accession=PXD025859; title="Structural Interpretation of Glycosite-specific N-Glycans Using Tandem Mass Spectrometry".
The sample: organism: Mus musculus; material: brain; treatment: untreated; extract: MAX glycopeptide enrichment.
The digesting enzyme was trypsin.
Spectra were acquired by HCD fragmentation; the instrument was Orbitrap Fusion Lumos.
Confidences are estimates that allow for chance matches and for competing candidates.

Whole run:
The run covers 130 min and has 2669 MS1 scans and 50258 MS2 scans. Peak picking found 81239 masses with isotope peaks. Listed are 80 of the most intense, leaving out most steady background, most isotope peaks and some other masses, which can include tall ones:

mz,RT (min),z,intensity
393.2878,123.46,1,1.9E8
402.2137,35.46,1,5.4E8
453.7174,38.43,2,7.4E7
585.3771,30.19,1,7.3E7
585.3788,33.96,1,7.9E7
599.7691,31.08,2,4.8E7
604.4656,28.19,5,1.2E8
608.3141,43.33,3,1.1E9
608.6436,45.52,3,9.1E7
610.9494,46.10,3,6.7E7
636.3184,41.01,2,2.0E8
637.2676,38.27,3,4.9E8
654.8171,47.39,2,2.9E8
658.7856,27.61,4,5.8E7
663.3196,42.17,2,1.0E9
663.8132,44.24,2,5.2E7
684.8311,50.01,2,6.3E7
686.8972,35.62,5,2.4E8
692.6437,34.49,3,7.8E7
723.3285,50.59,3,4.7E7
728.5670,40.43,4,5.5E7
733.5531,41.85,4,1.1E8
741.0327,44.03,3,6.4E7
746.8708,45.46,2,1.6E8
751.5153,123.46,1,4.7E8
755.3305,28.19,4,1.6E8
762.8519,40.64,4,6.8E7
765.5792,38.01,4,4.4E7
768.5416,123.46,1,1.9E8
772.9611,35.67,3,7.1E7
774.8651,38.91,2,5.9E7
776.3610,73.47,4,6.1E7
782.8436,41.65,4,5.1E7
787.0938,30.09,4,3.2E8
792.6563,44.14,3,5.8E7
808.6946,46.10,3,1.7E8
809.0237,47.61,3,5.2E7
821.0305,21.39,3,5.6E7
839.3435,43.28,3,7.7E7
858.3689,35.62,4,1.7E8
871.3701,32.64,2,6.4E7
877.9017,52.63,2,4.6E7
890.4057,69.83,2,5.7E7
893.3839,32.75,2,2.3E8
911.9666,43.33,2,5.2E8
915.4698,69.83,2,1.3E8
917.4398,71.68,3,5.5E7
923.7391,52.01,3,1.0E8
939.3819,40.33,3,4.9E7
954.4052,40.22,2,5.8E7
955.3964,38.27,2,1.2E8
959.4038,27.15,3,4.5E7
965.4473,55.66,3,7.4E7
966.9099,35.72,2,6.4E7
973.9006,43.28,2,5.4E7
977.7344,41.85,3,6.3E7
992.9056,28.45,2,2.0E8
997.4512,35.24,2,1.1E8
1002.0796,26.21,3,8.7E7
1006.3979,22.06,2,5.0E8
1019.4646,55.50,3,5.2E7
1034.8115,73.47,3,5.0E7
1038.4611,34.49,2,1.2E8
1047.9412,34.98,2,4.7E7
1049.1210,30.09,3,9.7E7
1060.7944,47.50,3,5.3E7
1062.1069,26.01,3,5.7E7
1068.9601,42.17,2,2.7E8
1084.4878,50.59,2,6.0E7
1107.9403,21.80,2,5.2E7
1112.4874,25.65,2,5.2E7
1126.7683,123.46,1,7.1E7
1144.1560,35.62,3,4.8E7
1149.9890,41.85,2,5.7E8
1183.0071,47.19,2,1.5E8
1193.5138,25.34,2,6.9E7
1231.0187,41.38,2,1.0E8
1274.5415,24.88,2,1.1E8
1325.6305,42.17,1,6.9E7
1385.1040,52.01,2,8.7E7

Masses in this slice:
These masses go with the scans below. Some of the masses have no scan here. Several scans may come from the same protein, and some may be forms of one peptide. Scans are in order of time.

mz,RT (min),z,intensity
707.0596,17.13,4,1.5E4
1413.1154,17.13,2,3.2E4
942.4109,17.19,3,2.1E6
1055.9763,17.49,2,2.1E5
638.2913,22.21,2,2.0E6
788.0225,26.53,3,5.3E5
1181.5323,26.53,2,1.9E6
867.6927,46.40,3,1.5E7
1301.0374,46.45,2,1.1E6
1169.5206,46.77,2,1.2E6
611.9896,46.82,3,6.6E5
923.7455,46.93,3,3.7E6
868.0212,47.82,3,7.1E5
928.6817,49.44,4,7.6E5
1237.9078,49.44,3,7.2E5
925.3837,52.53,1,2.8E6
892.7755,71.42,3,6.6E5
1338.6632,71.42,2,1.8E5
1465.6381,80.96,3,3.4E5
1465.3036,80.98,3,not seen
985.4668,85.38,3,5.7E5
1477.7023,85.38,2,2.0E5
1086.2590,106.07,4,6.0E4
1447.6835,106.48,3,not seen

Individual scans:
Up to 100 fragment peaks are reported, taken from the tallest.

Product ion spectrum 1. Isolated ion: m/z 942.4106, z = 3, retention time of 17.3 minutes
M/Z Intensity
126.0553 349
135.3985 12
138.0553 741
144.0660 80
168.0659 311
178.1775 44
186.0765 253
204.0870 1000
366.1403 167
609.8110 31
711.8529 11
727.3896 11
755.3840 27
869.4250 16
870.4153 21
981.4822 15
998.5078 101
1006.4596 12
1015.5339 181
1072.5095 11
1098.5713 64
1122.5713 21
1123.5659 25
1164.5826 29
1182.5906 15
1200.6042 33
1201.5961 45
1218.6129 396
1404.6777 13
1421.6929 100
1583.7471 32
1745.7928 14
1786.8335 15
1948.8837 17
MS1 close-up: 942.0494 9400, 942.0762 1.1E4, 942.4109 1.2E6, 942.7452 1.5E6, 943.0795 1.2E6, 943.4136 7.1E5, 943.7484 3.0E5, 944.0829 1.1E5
Labelled peaks: 138.0553 = HexNAc fragment | 144.0660 = HexNAc fragment | 168.0659 = HexNAc-2H2O | 186.0765 = HexNAc-H2O | 204.0870 = HexNAc | 366.1403 = HexHexNAc | 609.8110 = Y1++ | 727.3896 = a6+ | 755.3840 = b6+ | 869.4250 = b7+ | 1015.5339 = Y0+ | 1218.6129 = Y1+ | 1421.6929 = Y2+ | 1583.7471 = Y3+ | 1745.7928 = Y4+
Peptide call: VIYQNHNK plus an N-glycan near 1810 Da; its composition is open
Posterior probability: 0.90
Lower-ranked matches: none

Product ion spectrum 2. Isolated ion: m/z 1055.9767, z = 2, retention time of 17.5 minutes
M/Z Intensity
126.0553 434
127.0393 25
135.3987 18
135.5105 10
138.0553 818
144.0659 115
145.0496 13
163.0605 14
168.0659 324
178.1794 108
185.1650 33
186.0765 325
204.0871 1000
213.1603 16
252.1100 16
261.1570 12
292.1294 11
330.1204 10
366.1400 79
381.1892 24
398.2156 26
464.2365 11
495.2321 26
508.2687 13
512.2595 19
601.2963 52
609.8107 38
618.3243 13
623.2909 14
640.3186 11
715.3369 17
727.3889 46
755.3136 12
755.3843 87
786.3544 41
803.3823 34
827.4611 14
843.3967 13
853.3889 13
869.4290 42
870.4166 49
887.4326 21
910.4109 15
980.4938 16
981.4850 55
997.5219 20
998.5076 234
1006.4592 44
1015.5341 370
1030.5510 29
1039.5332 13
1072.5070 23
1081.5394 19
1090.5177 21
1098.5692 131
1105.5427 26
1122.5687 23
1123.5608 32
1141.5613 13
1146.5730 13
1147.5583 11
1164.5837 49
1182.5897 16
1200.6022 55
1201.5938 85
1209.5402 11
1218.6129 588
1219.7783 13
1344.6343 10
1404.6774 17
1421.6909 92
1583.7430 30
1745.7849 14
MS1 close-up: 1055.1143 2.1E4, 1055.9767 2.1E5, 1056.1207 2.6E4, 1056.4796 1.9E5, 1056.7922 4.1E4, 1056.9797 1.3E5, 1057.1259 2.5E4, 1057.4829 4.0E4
Labelled peaks: 138.0553 = HexNAc fragment | 144.0659 = HexNAc fragment | 168.0659 = HexNAc-2H2O | 185.1650 = a2+ | 186.0765 = HexNAc-H2O | 204.0871 = HexNAc | 213.1603 = b2+ | 252.1100 = int(NH) | 261.1570 = y2+ | 292.1294 = int(YQ) | 366.1400 = HexHexNAc | 381.1892 = y3-NH3+ | 398.2156 = y3+ | 495.2321 = y4-NH3+ | 508.2687 = Y0++ | 512.2595 = y4+ | 601.2963 = b5-NH3+ | 609.8107 = Y1++ | 618.3243 = b5+ | 623.2909 = y5-NH3+ | 640.3186 = y5+ | 727.3889 = a6+ | 755.3843 = b6+ | 786.3544 = y6-NH3+ | 803.3823 = y6+ | 869.4290 = b7+ | 1015.5341 = Y0+ | 1218.6129 = Y1+ | 1421.6909 = Y2+ | 1583.7430 = Y3+
Peptide call: VIYQNHNK carrying about 1095 Da of N-glycan of unsettled composition
Posterior probability: 0.90
Lower-ranked matches: none

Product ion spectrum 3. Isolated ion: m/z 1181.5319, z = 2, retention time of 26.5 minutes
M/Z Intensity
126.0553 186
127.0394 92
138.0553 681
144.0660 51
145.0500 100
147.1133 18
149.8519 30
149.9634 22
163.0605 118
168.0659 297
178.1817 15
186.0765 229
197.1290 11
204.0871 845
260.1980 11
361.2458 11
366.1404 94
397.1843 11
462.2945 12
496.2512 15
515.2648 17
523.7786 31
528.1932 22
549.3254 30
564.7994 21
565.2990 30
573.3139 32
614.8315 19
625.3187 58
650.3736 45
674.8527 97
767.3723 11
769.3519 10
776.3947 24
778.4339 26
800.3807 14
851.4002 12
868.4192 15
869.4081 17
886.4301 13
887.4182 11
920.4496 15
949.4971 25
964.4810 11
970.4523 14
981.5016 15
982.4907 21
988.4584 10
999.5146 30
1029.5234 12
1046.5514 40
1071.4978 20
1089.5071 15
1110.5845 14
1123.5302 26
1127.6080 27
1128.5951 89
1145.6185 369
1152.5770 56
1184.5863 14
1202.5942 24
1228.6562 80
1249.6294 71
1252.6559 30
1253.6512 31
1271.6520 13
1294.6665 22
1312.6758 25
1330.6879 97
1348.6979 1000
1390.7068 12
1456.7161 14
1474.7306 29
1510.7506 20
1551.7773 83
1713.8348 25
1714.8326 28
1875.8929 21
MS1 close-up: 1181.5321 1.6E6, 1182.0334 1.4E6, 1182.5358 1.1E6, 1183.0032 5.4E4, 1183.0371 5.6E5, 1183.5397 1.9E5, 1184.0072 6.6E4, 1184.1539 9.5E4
Labelled peaks: 138.0553 = HexNAc fragment | 144.0660 = HexNAc fragment | 147.1133 = y1+ | 168.0659 = HexNAc-2H2O | 186.0765 = HexNAc-H2O | 197.1290 = b2+ | 204.0871 = HexNAc | 260.1980 = y2+ | 361.2458 = y3+ | 366.1404 = HexHexNAc | 397.1843 = int(PGNQ) | 462.2945 = y4+ | 496.2512 = b5+ | 515.2648 = y10-NH3++ | 523.7786 = y10++ | 528.1932 = Hex2HexNAc | 549.3254 = y5+ | 573.3139 = Y0++ | 650.3736 = y6+ | 674.8527 = Y1++ | 767.3723 = b8-H2O+ | 776.3947 = Y2++ | 778.4339 = y7+ | 868.4192 = b9-H2O+ | 869.4081 = b9-NH3+ | 886.4301 = b9+ | 949.4971 = y9+ | 981.5016 = b10-H2O+ | 982.4907 = b10-NH3+ | 999.5146 = b10+ | 1029.5234 = y10-NH3+ | 1046.5514 = y10+ | 1145.6185 = Y0+ | 1348.6979 = Y1+ | 1551.7773 = Y2+ | 1713.8348 = Y3+ | 1714.8326 = Y3+ 13C | 1875.8929 = Y4+
Peptide call: VPGNQTSTTLK plus an N-glycan near 1216 Da; its composition is open
Posterior probability: 0.90
Lower-ranked matches: none

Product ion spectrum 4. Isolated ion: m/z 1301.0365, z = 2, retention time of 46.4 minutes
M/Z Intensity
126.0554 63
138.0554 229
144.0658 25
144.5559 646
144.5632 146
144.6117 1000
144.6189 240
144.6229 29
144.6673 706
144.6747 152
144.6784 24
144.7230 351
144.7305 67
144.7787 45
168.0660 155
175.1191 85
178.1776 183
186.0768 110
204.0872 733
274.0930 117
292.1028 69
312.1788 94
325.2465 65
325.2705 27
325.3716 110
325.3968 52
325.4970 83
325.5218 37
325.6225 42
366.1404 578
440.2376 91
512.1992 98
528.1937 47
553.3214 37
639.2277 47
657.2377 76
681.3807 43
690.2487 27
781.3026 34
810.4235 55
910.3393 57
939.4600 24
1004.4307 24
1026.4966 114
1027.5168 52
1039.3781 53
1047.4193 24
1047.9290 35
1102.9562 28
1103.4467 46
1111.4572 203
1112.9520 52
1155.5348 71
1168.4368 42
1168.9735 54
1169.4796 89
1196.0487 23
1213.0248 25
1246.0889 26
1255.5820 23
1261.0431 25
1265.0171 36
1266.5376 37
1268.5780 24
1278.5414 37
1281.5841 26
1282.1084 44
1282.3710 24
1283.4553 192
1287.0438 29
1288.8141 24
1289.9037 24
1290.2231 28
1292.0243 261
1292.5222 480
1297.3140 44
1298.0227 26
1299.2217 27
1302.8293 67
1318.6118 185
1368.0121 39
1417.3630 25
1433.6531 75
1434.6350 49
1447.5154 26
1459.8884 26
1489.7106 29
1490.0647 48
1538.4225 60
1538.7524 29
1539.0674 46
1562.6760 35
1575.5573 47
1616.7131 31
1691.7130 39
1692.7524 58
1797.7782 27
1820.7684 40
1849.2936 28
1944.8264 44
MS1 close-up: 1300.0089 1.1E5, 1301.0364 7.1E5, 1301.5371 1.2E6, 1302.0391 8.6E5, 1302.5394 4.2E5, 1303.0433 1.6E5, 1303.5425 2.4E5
Labelled peaks: 175.1191 = y1+ | 312.1788 = y2+ | 440.2376 = y3+ | 553.3214 = y4+ | 681.3807 = y5+ | 781.3026 = b7+ | 810.4235 = y6+ | 910.3393 = b8+ | 939.4600 = y7+ | 1026.4966 = y8+ | 1039.3781 = b9+ | 1047.4193 = y17++ | 1047.9290 = y17++ 13C | 1102.9562 = y18-NH3++ | 1111.4572 = y18++ | 1155.5348 = y9+ | 1168.4368 = b10+ | 1168.9735 = y19++ | 1169.4796 = y19++ 13C | 1283.4553 = b11+ | 1292.0243 = precursor-H2O++ | 1292.5222 = precursor-NH3++ | 1318.6118 = y10+ | 1433.6531 = y11+ | 1562.6760 = y12+ | 1575.5573 = b13+ | 1691.7130 = y13+ | 1820.7684 = y14+
Peptide call: YTDQSGEEEEDYESEEQLQHR
Posterior probability: 0.99
Lower-ranked matches: none

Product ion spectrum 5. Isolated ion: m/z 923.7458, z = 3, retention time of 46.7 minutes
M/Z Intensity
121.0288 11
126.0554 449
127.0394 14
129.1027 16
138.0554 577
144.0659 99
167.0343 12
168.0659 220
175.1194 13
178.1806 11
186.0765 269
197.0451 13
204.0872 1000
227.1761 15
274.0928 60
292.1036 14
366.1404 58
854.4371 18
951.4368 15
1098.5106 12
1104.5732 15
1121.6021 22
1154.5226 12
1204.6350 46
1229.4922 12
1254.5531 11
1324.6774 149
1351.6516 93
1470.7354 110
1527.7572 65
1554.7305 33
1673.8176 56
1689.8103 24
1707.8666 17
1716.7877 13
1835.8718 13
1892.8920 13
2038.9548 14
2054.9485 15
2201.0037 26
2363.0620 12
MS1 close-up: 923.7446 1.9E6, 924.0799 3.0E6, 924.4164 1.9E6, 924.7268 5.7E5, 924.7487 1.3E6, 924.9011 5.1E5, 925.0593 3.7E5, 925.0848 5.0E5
Labelled peaks: 138.0554 = HexNAc fragment | 144.0659 = HexNAc fragment | 168.0659 = HexNAc-2H2O | 175.1194 = y1+ | 186.0765 = HexNAc-H2O | 204.0872 = HexNAc | 227.1761 = b2+ | 366.1404 = HexHexNAc | 1121.6021 = Y0+ | 1324.6774 = Y1+ | 1470.7354 = Y1+Fuc+ | 1527.7572 = Y2+ | 1673.8176 = Y2+Fuc+ | 1689.8103 = Y3+
Peptide call: LLFPTNSSSR carrying about 1648 Da of N-glycan of unsettled composition
Posterior probability: 0.90
Lower-ranked matches: none

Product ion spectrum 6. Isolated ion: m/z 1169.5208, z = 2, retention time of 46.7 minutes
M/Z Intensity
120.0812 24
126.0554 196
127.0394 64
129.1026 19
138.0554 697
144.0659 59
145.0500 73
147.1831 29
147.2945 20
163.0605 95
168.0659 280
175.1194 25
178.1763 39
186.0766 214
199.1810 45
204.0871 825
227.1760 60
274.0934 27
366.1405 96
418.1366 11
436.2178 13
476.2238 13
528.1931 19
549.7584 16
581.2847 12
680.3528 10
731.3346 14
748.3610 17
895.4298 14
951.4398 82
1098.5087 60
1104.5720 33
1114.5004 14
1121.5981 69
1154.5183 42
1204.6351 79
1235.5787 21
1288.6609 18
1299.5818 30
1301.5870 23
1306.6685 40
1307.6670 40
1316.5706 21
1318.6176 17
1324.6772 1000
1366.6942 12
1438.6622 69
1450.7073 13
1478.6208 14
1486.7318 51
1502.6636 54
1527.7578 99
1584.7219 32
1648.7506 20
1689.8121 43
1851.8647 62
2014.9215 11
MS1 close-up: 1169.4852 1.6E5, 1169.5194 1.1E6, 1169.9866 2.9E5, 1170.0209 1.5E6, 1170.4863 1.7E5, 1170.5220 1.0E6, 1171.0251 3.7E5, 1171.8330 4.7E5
Labelled peaks: 120.0812 = Imm-F | 138.0554 = HexNAc fragment | 144.0659 = HexNAc fragment | 168.0659 = HexNAc-2H2O | 175.1194 = y1+ | 186.0766 = HexNAc-H2O | 199.1810 = a2+ | 204.0871 = HexNAc | 227.1760 = b2+ | 366.1405 = HexHexNAc | 436.2178 = y4+ | 528.1931 = Hex2HexNAc | 731.3346 = y7-NH3+ | 748.3610 = y7+ | 895.4298 = y8+ | 1121.5981 = Y0+ | 1324.6772 = Y1+ | 1527.7578 = Y2+ | 1689.8121 = Y3+ | 1851.8647 = Y4+
Peptide call: LLFPTNSSSR with an N-glycan of about 1216 Da, composition not settled
Posterior probability: 0.90
Lower-ranked matches: none

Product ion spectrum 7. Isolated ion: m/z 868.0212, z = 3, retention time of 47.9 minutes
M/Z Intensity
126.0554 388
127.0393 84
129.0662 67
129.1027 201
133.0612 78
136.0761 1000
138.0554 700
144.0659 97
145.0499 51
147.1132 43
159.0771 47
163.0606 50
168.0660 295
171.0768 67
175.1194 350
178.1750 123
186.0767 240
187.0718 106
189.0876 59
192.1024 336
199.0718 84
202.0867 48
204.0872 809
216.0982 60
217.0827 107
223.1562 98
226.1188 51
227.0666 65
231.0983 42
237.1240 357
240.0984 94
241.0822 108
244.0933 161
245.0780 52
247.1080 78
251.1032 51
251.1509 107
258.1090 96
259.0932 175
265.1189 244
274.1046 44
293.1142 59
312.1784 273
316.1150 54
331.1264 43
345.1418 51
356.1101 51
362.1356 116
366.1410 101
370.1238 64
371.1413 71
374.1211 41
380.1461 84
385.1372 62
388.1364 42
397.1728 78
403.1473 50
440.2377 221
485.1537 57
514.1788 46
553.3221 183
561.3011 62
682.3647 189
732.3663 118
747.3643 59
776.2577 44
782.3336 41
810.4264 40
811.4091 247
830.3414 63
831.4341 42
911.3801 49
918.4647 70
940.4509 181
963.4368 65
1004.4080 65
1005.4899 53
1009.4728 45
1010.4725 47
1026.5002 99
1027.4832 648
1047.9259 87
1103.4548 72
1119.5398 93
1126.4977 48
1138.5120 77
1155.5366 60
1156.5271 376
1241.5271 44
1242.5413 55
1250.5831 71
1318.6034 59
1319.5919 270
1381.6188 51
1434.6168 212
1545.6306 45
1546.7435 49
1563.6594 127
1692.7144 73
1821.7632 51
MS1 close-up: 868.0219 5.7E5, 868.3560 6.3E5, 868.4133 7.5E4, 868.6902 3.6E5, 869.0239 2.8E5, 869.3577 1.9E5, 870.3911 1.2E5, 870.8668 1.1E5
Against scan 4, this peptide measures about 0.98 Da heavier. Shared peaks include that scan's y1+, y2+, y3+ and y4+. Moved by the same mass: scan 4's y5+ to 682.3647, y6+ to 811.4091, y7+ to 940.4509, y8+ to 1027.4832, y9+ to 1156.5271.
Labelled peaks: 136.0761 = Imm-Y | 159.0771 = int(GE-CO) | 175.1194 = y1+ | 187.0718 = int(GE) | 189.0876 = int(TD-CO) | 199.0718 = int(TD-H2O) | 216.0982 = int(QS) | 217.0827 = int(TD) | 227.0666 = int(ED-H2O) | 231.0983 = int(EE-CO) | 237.1240 = a2+ | 241.0822 = int(EE-H2O) | 244.0933 = int(DQ) | 245.0780 = int(ED) | 247.1080 = b2-H2O+ | 259.0932 = int(EE) | 265.1189 = b2+ | 274.1046 = int(SGE) | 293.1142 = int(YE) | 312.1784 = y2+ | 316.1150 = int(GEE) | 331.1264 = int(DQS) | 345.1418 = int(TDQ) | 356.1101 = int(EED-H2O) | 362.1356 = b3-H2O+ | 370.1238 = int(EEE-H2O) | 374.1211 = int(EED) | 380.1461 = b3+ | 388.1364 = int(EEE) | 403.1473 = int(SGEE) | 440.2377 = y3+ | 553.3221 = y4+ | 682.3647 = y5+ | 782.3336 = y12++ | 811.4091 = y6+ | 911.3801 = y14++ | 940.4509 = y7+ | 1004.4080 = y16++ | 1009.4728 = y8-H2O+ | 1010.4725 = y8-H2O+ 13C | 1027.4832 = y8+ | 1047.9259 = y17++ | 1138.5120 = y9-H2O+ | 1156.5271 = y9+ | 1319.5919 = y10+ | 1434.6168 = y11+ | 1563.6594 = y12+ | 1692.7144 = y13+
Peptide call: YTDQSGEEEEDYESEEQ(deam)LQHR
Posterior probability: 0.99
Lower-ranked matches: none

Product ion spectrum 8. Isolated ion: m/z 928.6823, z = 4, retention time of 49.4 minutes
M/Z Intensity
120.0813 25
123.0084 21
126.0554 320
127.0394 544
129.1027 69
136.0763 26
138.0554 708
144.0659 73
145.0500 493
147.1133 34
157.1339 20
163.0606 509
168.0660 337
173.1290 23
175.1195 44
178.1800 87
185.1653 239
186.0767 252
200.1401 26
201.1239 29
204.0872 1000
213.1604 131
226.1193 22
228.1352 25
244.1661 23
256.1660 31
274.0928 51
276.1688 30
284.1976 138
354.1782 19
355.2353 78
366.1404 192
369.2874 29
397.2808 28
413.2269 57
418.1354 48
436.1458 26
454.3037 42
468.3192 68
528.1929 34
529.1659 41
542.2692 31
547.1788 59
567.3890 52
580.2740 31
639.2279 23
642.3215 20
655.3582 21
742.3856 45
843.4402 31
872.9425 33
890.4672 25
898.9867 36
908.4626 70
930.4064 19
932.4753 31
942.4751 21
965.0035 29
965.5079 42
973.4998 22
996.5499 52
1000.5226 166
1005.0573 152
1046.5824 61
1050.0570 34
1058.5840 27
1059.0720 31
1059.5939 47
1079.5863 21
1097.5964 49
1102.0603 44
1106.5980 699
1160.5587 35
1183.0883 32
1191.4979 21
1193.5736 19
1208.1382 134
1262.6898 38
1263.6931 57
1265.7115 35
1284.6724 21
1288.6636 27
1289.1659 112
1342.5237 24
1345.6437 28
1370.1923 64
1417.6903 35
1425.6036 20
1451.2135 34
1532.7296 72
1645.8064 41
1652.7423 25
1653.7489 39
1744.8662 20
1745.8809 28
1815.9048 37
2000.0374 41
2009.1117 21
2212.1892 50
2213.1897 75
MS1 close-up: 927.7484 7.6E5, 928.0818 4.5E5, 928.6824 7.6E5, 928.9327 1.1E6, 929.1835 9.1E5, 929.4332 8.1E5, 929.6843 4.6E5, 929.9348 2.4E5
Labelled peaks: 138.0554 = HexNAc fragment | 144.0659 = HexNAc fragment | 168.0660 = HexNAc-2H2O | 173.1290 = int(SL-CO) | 175.1195 = y1+ | 185.1653 = a2+ | 186.0767 = HexNAc-H2O | 201.1239 = int(SL) | 204.0872 = HexNAc | 213.1604 = b2+ | 256.1660 = int(AIA) | 276.1688 = y2+ | 284.1976 = b3+ | 355.2353 = int(VAIA) | 366.1404 = HexHexNAc | 369.2874 = a4+ | 397.2808 = b4+ | 413.2269 = y3+ | 468.3192 = b5+ | 528.1929 = Hex2HexNAc | 542.2692 = y4+ | 567.3890 = b6+ | 655.3582 = y5+ | 742.3856 = y6+ | 843.4402 = y7+ | 890.4672 = y16-NH3++ | 898.9867 = y16++ | 1005.0573 = Y0++ | 1106.5980 = Y1++ | 1208.1382 = Y2++ | 1289.1659 = Y3++ | 1370.1923 = Y4++ | 1451.2135 = Y5++ | 2009.1117 = Y0+ | 2212.1892 = Y1+ | 2213.1897 = Y1+ 13C
Peptide call: LVAIAVIDEKN(HexNAc2Hex8)TSLEHTR
Posterior probability: 0.90
Lower-ranked matches: none

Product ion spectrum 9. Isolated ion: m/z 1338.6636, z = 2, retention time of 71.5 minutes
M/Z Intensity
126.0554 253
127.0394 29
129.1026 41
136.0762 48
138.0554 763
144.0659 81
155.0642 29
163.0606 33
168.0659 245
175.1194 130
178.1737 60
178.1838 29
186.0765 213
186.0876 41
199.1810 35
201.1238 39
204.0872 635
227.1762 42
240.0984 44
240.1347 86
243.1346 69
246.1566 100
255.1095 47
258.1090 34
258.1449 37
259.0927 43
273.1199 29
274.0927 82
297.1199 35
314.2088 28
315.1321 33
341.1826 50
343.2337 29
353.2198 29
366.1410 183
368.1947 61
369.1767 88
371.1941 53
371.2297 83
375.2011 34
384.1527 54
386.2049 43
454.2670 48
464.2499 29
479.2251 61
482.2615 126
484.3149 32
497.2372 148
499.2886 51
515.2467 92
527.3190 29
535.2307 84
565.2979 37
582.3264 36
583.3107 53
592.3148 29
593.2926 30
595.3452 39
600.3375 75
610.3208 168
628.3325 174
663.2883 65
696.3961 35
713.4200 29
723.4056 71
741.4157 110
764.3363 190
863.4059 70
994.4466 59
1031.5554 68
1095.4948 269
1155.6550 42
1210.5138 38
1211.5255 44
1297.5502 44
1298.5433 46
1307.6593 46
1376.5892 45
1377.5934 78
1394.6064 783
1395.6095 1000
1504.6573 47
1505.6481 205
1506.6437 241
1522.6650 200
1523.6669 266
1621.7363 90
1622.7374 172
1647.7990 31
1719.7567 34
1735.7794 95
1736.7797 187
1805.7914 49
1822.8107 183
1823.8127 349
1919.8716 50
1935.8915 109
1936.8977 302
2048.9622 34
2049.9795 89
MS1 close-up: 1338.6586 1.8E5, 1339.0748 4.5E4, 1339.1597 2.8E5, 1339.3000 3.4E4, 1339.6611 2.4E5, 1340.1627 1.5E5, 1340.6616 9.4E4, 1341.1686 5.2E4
Labelled peaks: 175.1194 = y1+ | 240.1347 = int(GSL-H2O) | 243.1346 = b2+ | 246.1566 = y2+ | 255.1095 = int(QGS-H2O) | 258.1449 = int(GSL) | 273.1199 = int(QGS) | 297.1199 = int(EQG-H2O) | 314.2088 = int(SLI) | 315.1321 = int(EQG) | 371.1941 = b3+ | 371.2297 = int(GSLI) | 375.2011 = y3+ | 386.2049 = int(QGSL) | 497.2372 = b5-H2O+ | 515.2467 = b5+ | 535.2307 = y4+ | 600.3375 = a6+ | 610.3208 = b6-H2O+ | 628.3325 = b6+ | 663.2883 = y5+ | 713.4200 = a7+ | 723.4056 = b7-H2O+ | 741.4157 = b7+ | 764.3363 = y6+ | 863.4059 = y7+ | 994.4466 = y8+ | 1095.4948 = y9+ | 1210.5138 = y10+ | 1211.5255 = y10+ 13C | 1297.5502 = y11+ | 1298.5433 = y11+ 13C | 1376.5892 = y12-H2O+ | 1394.6064 = y12+ | 1395.6095 = y12+ 13C | 1504.6573 = y13-H2O+ | 1505.6481 = y13-NH3+ | 1506.6437 = y13-NH3+ 13C | 1522.6650 = y13+ | 1523.6669 = y13+ 13C | 1621.7363 = y14+ | 1622.7374 = y14+ 13C | 1735.7794 = y15+ | 1736.7797 = y15+ 13C | 1805.7914 = y16-NH3+ | 1822.8107 = y16+ | 1823.8127 = y16+ 13C | 1935.8915 = y17+ | 2048.9622 = y18+
Peptide call: IEQGSLILSNVQPSDTMVTQC(cam)EAR
Posterior probability: 0.99
Lower-ranked matches: none

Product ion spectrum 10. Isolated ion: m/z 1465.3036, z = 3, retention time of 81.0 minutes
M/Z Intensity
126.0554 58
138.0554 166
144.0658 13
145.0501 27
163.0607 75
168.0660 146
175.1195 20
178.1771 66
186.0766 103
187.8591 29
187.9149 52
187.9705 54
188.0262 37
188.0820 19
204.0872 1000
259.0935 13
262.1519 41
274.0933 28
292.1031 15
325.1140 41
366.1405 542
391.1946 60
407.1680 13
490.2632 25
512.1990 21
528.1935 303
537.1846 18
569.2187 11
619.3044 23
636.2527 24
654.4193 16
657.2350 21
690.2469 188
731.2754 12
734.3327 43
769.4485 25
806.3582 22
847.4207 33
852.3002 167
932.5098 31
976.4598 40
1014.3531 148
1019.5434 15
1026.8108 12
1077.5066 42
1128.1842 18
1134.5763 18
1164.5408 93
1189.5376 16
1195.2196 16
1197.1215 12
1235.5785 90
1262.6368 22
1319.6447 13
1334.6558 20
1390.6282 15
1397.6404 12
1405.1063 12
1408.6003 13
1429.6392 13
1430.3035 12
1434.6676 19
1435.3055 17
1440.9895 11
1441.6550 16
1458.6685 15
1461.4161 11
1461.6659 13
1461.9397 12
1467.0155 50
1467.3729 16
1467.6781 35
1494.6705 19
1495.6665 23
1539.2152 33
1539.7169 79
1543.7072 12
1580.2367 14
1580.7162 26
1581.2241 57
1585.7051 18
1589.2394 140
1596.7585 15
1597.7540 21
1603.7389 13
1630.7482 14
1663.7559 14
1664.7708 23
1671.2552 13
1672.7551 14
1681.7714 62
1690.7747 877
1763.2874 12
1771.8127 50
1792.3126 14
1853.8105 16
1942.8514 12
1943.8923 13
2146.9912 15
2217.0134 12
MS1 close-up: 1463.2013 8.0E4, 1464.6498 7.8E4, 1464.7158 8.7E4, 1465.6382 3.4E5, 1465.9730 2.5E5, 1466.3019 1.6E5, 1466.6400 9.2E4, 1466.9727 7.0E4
Labelled peaks: 138.0554 = HexNAc fragment | 144.0658 = HexNAc fragment | 168.0660 = HexNAc-2H2O | 175.1195 = y1+ | 186.0766 = HexNAc-H2O | 204.0872 = HexNAc | 262.1519 = y2+ | 366.1405 = HexHexNAc | 391.1946 = y3+ | 490.2632 = y4+ | 528.1935 = Hex2HexNAc | 619.3044 = y5+ | 654.4193 = b6+ | 734.3327 = y6+ | 769.4485 = b7+ | 847.4207 = y7+ | 932.5098 = b8+ | 976.4598 = y8+ | 1019.5434 = b9+ | 1077.5066 = y9+ | 1134.5763 = b10+ | 1164.5408 = y10+ | 1195.2196 = Y2+++ | 1235.5785 = y11+ | 1262.6368 = b11+ | 1319.6447 = b12+ | 1334.6558 = y12+ | 1494.6705 = y13+ | 1495.6665 = y13+ 13C | 1589.2394 = Y0++ | 1596.7585 = b14+ | 1597.7540 = b14+ 13C | 1690.7747 = Y1++ | 1792.3126 = Y2++
Peptide call: LVIQSLDYSDQGNYSC(cam)VASTELDEVESR with an N-glycan of about 1216 Da, composition not settled
Posterior probability: 0.90
Lower-ranked matches: none

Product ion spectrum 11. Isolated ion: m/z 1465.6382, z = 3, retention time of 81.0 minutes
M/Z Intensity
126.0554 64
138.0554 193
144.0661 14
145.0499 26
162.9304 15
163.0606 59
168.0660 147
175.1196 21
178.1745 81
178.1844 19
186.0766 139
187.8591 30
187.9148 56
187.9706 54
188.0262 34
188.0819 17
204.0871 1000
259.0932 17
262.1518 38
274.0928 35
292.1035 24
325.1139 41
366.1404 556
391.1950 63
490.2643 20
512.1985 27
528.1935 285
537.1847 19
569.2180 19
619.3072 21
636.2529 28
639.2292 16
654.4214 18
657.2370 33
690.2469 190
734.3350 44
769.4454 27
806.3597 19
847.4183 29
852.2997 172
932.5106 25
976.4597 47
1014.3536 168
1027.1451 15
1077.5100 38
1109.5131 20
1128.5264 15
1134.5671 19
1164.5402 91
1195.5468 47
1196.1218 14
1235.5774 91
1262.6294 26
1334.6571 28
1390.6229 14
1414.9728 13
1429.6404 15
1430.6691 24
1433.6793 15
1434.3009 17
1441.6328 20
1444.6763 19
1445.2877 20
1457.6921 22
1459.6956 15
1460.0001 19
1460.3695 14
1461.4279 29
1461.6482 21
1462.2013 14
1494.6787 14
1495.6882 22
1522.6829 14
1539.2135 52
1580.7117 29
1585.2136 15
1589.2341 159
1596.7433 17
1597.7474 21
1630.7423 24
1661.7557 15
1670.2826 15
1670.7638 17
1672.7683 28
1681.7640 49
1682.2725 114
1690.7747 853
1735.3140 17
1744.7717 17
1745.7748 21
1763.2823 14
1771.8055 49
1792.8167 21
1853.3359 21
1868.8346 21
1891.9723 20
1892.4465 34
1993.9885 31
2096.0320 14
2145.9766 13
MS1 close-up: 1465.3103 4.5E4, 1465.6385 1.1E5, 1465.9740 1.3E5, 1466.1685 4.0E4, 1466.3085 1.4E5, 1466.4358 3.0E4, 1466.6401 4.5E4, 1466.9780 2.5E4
Labelled peaks: 138.0554 = HexNAc fragment | 144.0661 = HexNAc fragment | 168.0660 = HexNAc-2H2O | 175.1196 = y1+ | 186.0766 = HexNAc-H2O | 204.0871 = HexNAc | 262.1518 = y2+ | 366.1404 = HexHexNAc | 391.1950 = y3+ | 490.2643 = y4+ | 528.1935 = Hex2HexNAc | 619.3072 = y5+ | 654.4214 = b6+ | 734.3350 = y6+ | 769.4454 = b7+ | 847.4183 = y7+ | 932.5106 = b8+ | 976.4597 = y8+ | 1077.5100 = y9+ | 1134.5671 = b10+ | 1164.5402 = y10+ | 1235.5774 = y11+ | 1262.6294 = b11+ | 1334.6571 = y12+ | 1494.6787 = y13+ | 1495.6882 = y13+ 13C | 1589.2341 = Y0++ | 1690.7747 = Y1++ | 1744.7717 = y15+ | 1745.7748 = y15+ 13C
Peptide call: LVIQSLDYSDQGNYSC(cam)VASTELDEVESR, glycosylated (about 1216 Da of glycan, composition uncertain), taking the precursor as the M+1 isotope peak
Posterior probability: 0.90
Lower-ranked matches: none

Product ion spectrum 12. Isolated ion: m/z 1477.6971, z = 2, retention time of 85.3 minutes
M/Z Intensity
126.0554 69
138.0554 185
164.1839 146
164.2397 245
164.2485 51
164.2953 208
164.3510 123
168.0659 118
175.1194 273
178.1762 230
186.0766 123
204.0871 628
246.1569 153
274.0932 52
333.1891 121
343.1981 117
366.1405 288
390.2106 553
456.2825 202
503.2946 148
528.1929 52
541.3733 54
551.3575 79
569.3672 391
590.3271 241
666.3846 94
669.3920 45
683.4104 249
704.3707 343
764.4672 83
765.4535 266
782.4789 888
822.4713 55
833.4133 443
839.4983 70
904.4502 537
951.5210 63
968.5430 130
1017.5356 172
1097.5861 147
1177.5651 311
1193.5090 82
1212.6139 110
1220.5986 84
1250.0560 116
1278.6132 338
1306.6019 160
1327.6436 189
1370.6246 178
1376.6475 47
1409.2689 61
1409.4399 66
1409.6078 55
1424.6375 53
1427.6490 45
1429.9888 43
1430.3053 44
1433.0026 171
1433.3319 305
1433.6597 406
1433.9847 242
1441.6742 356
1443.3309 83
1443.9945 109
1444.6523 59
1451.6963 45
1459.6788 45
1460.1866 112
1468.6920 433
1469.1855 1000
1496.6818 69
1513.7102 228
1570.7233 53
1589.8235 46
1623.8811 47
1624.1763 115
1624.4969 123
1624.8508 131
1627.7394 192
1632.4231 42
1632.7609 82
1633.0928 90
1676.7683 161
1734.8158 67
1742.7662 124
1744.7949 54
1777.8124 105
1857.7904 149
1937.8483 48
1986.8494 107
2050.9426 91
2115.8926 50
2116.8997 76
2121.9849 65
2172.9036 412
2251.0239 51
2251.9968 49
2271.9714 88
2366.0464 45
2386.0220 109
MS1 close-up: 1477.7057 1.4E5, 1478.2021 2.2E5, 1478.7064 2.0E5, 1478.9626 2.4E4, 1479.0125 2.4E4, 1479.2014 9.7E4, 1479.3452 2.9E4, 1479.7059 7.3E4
Labelled peaks: 175.1194 = y1+ | 246.1569 = y2+ | 333.1891 = y3+ | 343.1981 = b3+ | 390.2106 = y4+ | 456.2825 = b4+ | 503.2946 = y5+ | 541.3733 = a5+ | 551.3575 = b5-H2O+ | 569.3672 = b5+ | 590.3271 = y6+ | 666.3846 = b6-NH3+ | 683.4104 = b6+ | 704.3707 = y7+ | 764.4672 = b7-H2O+ | 765.4535 = b7-NH3+ | 782.4789 = b7+ | 822.4713 = b8-NH3+ | 833.4133 = y8+ | 839.4983 = b8+ | 904.4502 = y9+ | 951.5210 = b9-NH3+ | 968.5430 = b9+ | 1017.5356 = y10+ | 1097.5861 = b10+ | 1177.5651 = y11+ | 1193.5090 = y22++ | 1212.6139 = b11+ | 1250.0560 = y23++ | 1278.6132 = y12+ | 1306.6019 = y24++ | 1327.6436 = b12+ | 1370.6246 = y25++ | 1441.6742 = y13+ | 1468.6920 = precursor-H2O++ | 1469.1855 = precursor-NH3++ | 1496.6818 = b14-NH3+ | 1513.7102 = b14+ | 1570.7233 = y14+ | 1627.7394 = y15+ | 1676.7683 = b15+ | 1742.7662 = y16+ | 1777.8124 = b16+ | 1857.7904 = y17+ | 1937.8483 = b17+ | 1986.8494 = y18+ | 2050.9426 = b18+ | 2115.8926 = y19+ | 2116.8997 = y19+ 13C | 2121.9849 = b19+ | 2172.9036 = y20+ | 2251.0239 = b20+ | 2271.9714 = y21+ | 2386.0220 = y22+
Peptide call: TLQLLNVGEEDDGEYTC(cam)LAENSLGSAR
Posterior probability: 0.99
Lower-ranked matches: none

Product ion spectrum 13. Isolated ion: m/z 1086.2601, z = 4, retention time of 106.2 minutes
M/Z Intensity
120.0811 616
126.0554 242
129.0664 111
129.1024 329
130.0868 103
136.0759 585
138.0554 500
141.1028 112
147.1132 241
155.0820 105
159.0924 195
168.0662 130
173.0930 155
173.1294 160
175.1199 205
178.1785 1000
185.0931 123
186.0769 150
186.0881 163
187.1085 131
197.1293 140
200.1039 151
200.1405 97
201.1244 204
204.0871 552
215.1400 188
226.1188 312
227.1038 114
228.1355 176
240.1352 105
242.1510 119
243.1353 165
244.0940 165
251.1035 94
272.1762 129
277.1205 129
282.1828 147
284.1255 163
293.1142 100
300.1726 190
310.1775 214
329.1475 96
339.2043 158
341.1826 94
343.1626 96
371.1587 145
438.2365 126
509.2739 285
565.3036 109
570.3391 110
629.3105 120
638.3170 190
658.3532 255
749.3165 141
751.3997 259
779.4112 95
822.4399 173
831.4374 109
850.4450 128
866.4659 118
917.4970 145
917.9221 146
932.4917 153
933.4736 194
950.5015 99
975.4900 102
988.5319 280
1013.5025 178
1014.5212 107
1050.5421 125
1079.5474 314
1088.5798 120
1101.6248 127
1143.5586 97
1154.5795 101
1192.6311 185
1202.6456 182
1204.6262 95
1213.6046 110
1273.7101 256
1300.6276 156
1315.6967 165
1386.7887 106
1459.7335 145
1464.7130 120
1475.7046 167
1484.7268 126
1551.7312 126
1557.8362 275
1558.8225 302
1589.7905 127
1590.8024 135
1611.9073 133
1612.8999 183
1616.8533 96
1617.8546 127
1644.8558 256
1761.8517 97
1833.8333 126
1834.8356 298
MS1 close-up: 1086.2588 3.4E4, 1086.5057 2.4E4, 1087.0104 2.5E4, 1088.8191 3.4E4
Labelled peaks: 120.0811 = Imm-F | 129.1024 = y1-H2O+ | 130.0868 = y1-NH3+ | 136.0759 = Imm-Y | 147.1132 = y1+ | 187.1085 = b2+ | 282.1828 = b3-H2O+ | 310.1775 = y2+ | 329.1475 = int(EQA) | 438.2365 = y3+ | 509.2739 = y4+ | 638.3170 = y5+ | 751.3997 = y6+ | 822.4399 = y7+ | 932.4917 = y8-H2O+ | 933.4736 = y8-NH3+ | 950.5015 = y8+ | 1079.5474 = y9+ | 1192.6311 = y10+ | 1475.7046 = b13+ | 1484.7268 = y12+
Peptide call: VSLSATDC(cam)YIVHEIYSGENAQDQFEYELEQALEAQYK as its M+1 isotope
Posterior probability: 0.80
Lower-ranked matches: VSLSATDC(cam)YIVHEIYSGEN(deam)AQDQFEYELEQALEAQYK (prob. 0.05)

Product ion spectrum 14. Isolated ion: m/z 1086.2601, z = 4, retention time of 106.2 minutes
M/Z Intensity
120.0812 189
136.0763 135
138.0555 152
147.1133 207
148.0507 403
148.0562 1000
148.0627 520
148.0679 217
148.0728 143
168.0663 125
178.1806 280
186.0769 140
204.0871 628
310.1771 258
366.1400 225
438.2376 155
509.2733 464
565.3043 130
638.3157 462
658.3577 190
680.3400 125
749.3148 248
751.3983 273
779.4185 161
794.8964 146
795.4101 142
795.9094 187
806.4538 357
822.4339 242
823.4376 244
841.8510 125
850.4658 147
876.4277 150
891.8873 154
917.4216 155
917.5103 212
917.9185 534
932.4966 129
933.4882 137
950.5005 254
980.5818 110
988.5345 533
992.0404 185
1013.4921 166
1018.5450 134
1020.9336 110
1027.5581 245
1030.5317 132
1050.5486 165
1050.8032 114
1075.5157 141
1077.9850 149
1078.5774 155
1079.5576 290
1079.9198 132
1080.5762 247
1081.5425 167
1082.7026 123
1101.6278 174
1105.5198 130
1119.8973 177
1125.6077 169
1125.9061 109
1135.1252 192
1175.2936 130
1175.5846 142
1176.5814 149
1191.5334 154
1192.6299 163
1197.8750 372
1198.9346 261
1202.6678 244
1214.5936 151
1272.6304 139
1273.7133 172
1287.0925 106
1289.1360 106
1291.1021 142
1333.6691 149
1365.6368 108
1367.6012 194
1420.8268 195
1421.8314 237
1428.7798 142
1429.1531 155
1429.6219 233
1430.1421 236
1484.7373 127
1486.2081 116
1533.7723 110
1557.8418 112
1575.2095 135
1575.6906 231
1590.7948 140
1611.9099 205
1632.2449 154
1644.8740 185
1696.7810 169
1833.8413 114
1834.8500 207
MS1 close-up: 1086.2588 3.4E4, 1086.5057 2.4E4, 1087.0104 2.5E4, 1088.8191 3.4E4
Labelled peaks: 120.0812 = Imm-F | 136.0763 = Imm-Y | 147.1133 = y1+ | 310.1771 = y2+ | 438.2376 = y3+ | 509.2733 = y4+ | 638.3157 = y5+ | 751.3983 = y6+ | 794.8964 = b14++ | 822.4339 = y7+ | 823.4376 = y7+ 13C | 876.4277 = b15++ | 932.4966 = y8-H2O+ | 933.4882 = y8-NH3+ | 950.5005 = y8+ | 1079.5576 = y9+ | 1105.5198 = b20++ | 1175.5846 = y10-NH3+ | 1176.5814 = y10-NH3+ 13C | 1192.6299 = y10+ | 1287.0925 = y22-NH3++ | 1291.1021 = b23++ | 1429.1531 = b25++ | 1484.7373 = y12+ | 1575.2095 = b27++
Peptide call: VSLSATDC(cam)YIVHEIYSGENAQDQFEYELEQALEAQYK as its M+1 isotope
Posterior probability: 0.85
Lower-ranked matches: none

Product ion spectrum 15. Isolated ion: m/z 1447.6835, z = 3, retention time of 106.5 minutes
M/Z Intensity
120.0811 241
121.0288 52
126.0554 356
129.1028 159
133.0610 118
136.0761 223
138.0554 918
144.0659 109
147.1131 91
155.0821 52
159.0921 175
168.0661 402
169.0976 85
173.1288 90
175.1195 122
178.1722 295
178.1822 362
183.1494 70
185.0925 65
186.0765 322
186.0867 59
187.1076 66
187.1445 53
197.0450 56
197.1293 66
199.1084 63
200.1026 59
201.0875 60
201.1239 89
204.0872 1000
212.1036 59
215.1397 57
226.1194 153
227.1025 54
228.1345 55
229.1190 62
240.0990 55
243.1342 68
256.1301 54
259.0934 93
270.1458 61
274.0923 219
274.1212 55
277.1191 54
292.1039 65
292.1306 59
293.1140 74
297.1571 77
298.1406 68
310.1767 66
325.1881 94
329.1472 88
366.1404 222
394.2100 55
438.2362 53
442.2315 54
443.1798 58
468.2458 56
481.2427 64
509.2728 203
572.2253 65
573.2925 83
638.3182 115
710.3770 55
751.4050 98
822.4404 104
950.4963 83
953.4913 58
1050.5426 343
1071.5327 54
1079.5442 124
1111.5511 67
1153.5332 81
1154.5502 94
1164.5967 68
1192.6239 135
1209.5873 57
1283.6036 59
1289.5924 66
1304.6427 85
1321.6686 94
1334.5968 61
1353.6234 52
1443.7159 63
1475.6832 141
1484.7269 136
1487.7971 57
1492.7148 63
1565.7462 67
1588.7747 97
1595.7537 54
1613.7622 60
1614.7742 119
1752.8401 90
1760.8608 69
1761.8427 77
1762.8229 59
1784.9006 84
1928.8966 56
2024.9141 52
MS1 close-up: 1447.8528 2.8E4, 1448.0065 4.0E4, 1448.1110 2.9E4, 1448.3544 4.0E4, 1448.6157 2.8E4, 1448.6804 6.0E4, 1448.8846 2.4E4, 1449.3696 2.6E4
Labelled peaks: 120.0811 = Imm-F | 129.1028 = y1-H2O+ | 136.0761 = Imm-Y | 147.1131 = y1+ | 169.0976 = b2-H2O+ | 187.1076 = b2+ | 310.1767 = y2+ | 329.1472 = int(EQA) | 438.2362 = y3+ | 442.2315 = int(LEQA) | 509.2728 = y4+ | 638.3182 = y5+ | 751.4050 = y6+ | 822.4404 = y7+ | 950.4963 = y8+ | 1079.5442 = y9+ | 1192.6239 = y10+ | 1209.5873 = b11+ | 1304.6427 = y11-NH3+ | 1321.6686 = y11+ | 1475.6832 = b13+ | 1484.7269 = y12+ | 1588.7747 = b14+ | 1595.7537 = y13-H2O+ | 1613.7622 = y13+ | 1760.8608 = y14+ | 2024.9141 = b18+
Peptide call: VSLSATDC(cam)YIVHEIYSGENAQDQFEYELEQALEAQYK
Posterior probability: 0.90
Lower-ranked matches: none

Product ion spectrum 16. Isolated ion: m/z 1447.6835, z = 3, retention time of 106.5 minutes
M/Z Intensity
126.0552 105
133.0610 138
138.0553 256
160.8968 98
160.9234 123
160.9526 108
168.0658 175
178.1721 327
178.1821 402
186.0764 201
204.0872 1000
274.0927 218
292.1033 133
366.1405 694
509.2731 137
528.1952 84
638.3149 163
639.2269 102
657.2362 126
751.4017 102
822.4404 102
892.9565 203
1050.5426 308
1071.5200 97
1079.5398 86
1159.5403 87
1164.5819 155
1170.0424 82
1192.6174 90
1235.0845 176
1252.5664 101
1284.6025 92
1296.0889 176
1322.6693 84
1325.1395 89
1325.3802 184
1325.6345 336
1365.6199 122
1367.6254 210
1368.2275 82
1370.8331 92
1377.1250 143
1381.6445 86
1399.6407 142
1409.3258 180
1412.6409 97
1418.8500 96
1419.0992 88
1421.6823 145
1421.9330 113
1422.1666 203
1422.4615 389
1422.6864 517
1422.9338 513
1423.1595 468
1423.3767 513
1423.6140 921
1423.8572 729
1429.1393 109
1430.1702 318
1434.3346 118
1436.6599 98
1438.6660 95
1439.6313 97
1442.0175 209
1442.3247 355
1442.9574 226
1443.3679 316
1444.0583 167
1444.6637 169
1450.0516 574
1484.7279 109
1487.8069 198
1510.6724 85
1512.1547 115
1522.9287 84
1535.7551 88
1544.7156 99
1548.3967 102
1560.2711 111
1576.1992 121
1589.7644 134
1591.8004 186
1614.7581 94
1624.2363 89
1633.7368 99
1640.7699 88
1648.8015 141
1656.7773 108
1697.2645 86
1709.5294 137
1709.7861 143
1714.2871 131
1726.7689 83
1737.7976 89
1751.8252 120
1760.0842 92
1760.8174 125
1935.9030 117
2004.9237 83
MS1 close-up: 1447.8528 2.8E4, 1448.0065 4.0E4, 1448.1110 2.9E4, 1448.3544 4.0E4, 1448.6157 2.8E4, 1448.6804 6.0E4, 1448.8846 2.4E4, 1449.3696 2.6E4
Same precursor as scan 15 and at about the same time. Recurring here: scan 15's y4+, y5+, y6+, y7+, y9+, y10+ and y12+.
Labelled peaks: 509.2731 = y4+ | 638.3149 = y5+ | 751.4017 = y6+ | 822.4404 = y7+ | 1079.5398 = y9+ | 1192.6174 = y10+ | 1377.1250 = y23++ | 1429.1393 = b25++ | 1484.7279 = y12+ | 1510.6724 = b26++ | 1751.8252 = b15+
Peptide call: VSLSATDC(cam)YIVHEIYSGENAQDQFEYELEQALEAQYK
Posterior probability: 0.90
Lower-ranked matches: none

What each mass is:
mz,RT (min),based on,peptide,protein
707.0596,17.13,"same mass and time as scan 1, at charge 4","VIYQNHNK with an N-glycan of about 1810 Da, composition not settled",L1cam
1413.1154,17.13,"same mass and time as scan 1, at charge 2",VIYQNHNK plus an N-glycan near 1810 Da; its composition is open,L1cam
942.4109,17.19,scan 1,VIYQNHNK carrying about 1810 Da of N-glycan of unsettled composition,L1cam
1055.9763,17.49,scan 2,"VIYQNHNK with an N-glycan of about 1095 Da, composition not settled",L1cam
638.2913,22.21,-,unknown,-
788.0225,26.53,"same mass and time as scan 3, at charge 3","VPGNQTSTTLK with an N-glycan of about 1216 Da, composition not settled",L1cam
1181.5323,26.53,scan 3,VPGNQTSTTLK carrying about 1216 Da of N-glycan of unsettled composition,L1cam
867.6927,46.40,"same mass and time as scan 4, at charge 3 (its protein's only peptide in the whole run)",YTDQSGEEEEDYESEEQLQHR,Coq9 (rests on one peptide)
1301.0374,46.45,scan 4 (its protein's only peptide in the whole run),YTDQSGEEEEDYESEEQLQHR,Coq9 (rests on one peptide)
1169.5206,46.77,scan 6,"LLFPTNSSSR with an N-glycan of about 1216 Da, composition not settled",L1cam
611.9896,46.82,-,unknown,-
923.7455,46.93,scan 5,LLFPTNSSSR plus an N-glycan near 1648 Da; its composition is open,L1cam
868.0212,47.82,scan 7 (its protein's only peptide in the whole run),YTDQSGEEEEDYESEEQ(deam)LQHR,Coq9 (rests on one peptide)
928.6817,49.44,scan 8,LVAIAVIDEKN(HexNAc2Hex8)TSLEHTR,Tmx3
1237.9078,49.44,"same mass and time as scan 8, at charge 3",LVAIAVIDEKN(HexNAc2Hex8)TSLEHTR,Tmx3
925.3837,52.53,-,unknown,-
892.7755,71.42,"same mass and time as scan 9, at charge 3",IEQGSLILSNVQPSDTMVTQC(cam)EAR,a variant or close relative of L1cam
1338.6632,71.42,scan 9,IEQGSLILSNVQPSDTMVTQC(cam)EAR,a variant or close relative of L1cam
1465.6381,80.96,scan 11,"LVIQSLDYSDQGNYSC(cam)VASTELDEVESR plus an N-glycan near 1216 Da; its composition is open, taking the precursor as the M+1 isotope peak",L1cam
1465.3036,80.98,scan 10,LVIQSLDYSDQGNYSC(cam)VASTELDEVESR plus an N-glycan near 1216 Da; its composition is open,L1cam
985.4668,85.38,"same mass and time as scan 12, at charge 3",TLQLLNVGEEDDGEYTC(cam)LAENSLGSAR,L1cam
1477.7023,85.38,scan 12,TLQLLNVGEEDDGEYTC(cam)LAENSLGSAR,L1cam
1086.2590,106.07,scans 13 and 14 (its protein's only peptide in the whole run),VSLSATDC(cam)YIVHEIYSGENAQDQFEYELEQALEAQYK as its M+1 isotope,Tmem11 (rests on one peptide)
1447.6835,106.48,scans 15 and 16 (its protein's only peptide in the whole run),VSLSATDC(cam)YIVHEIYSGENAQDQFEYELEQALEAQYK,Tmem11 (rests on one peptide)

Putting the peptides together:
- Scans 1, 2, 3, 5, 6, 9, 10, 11 and 12: 6 peptides of Neural cell adhesion molecule L1 (L1cam, P11627) or of its close relatives.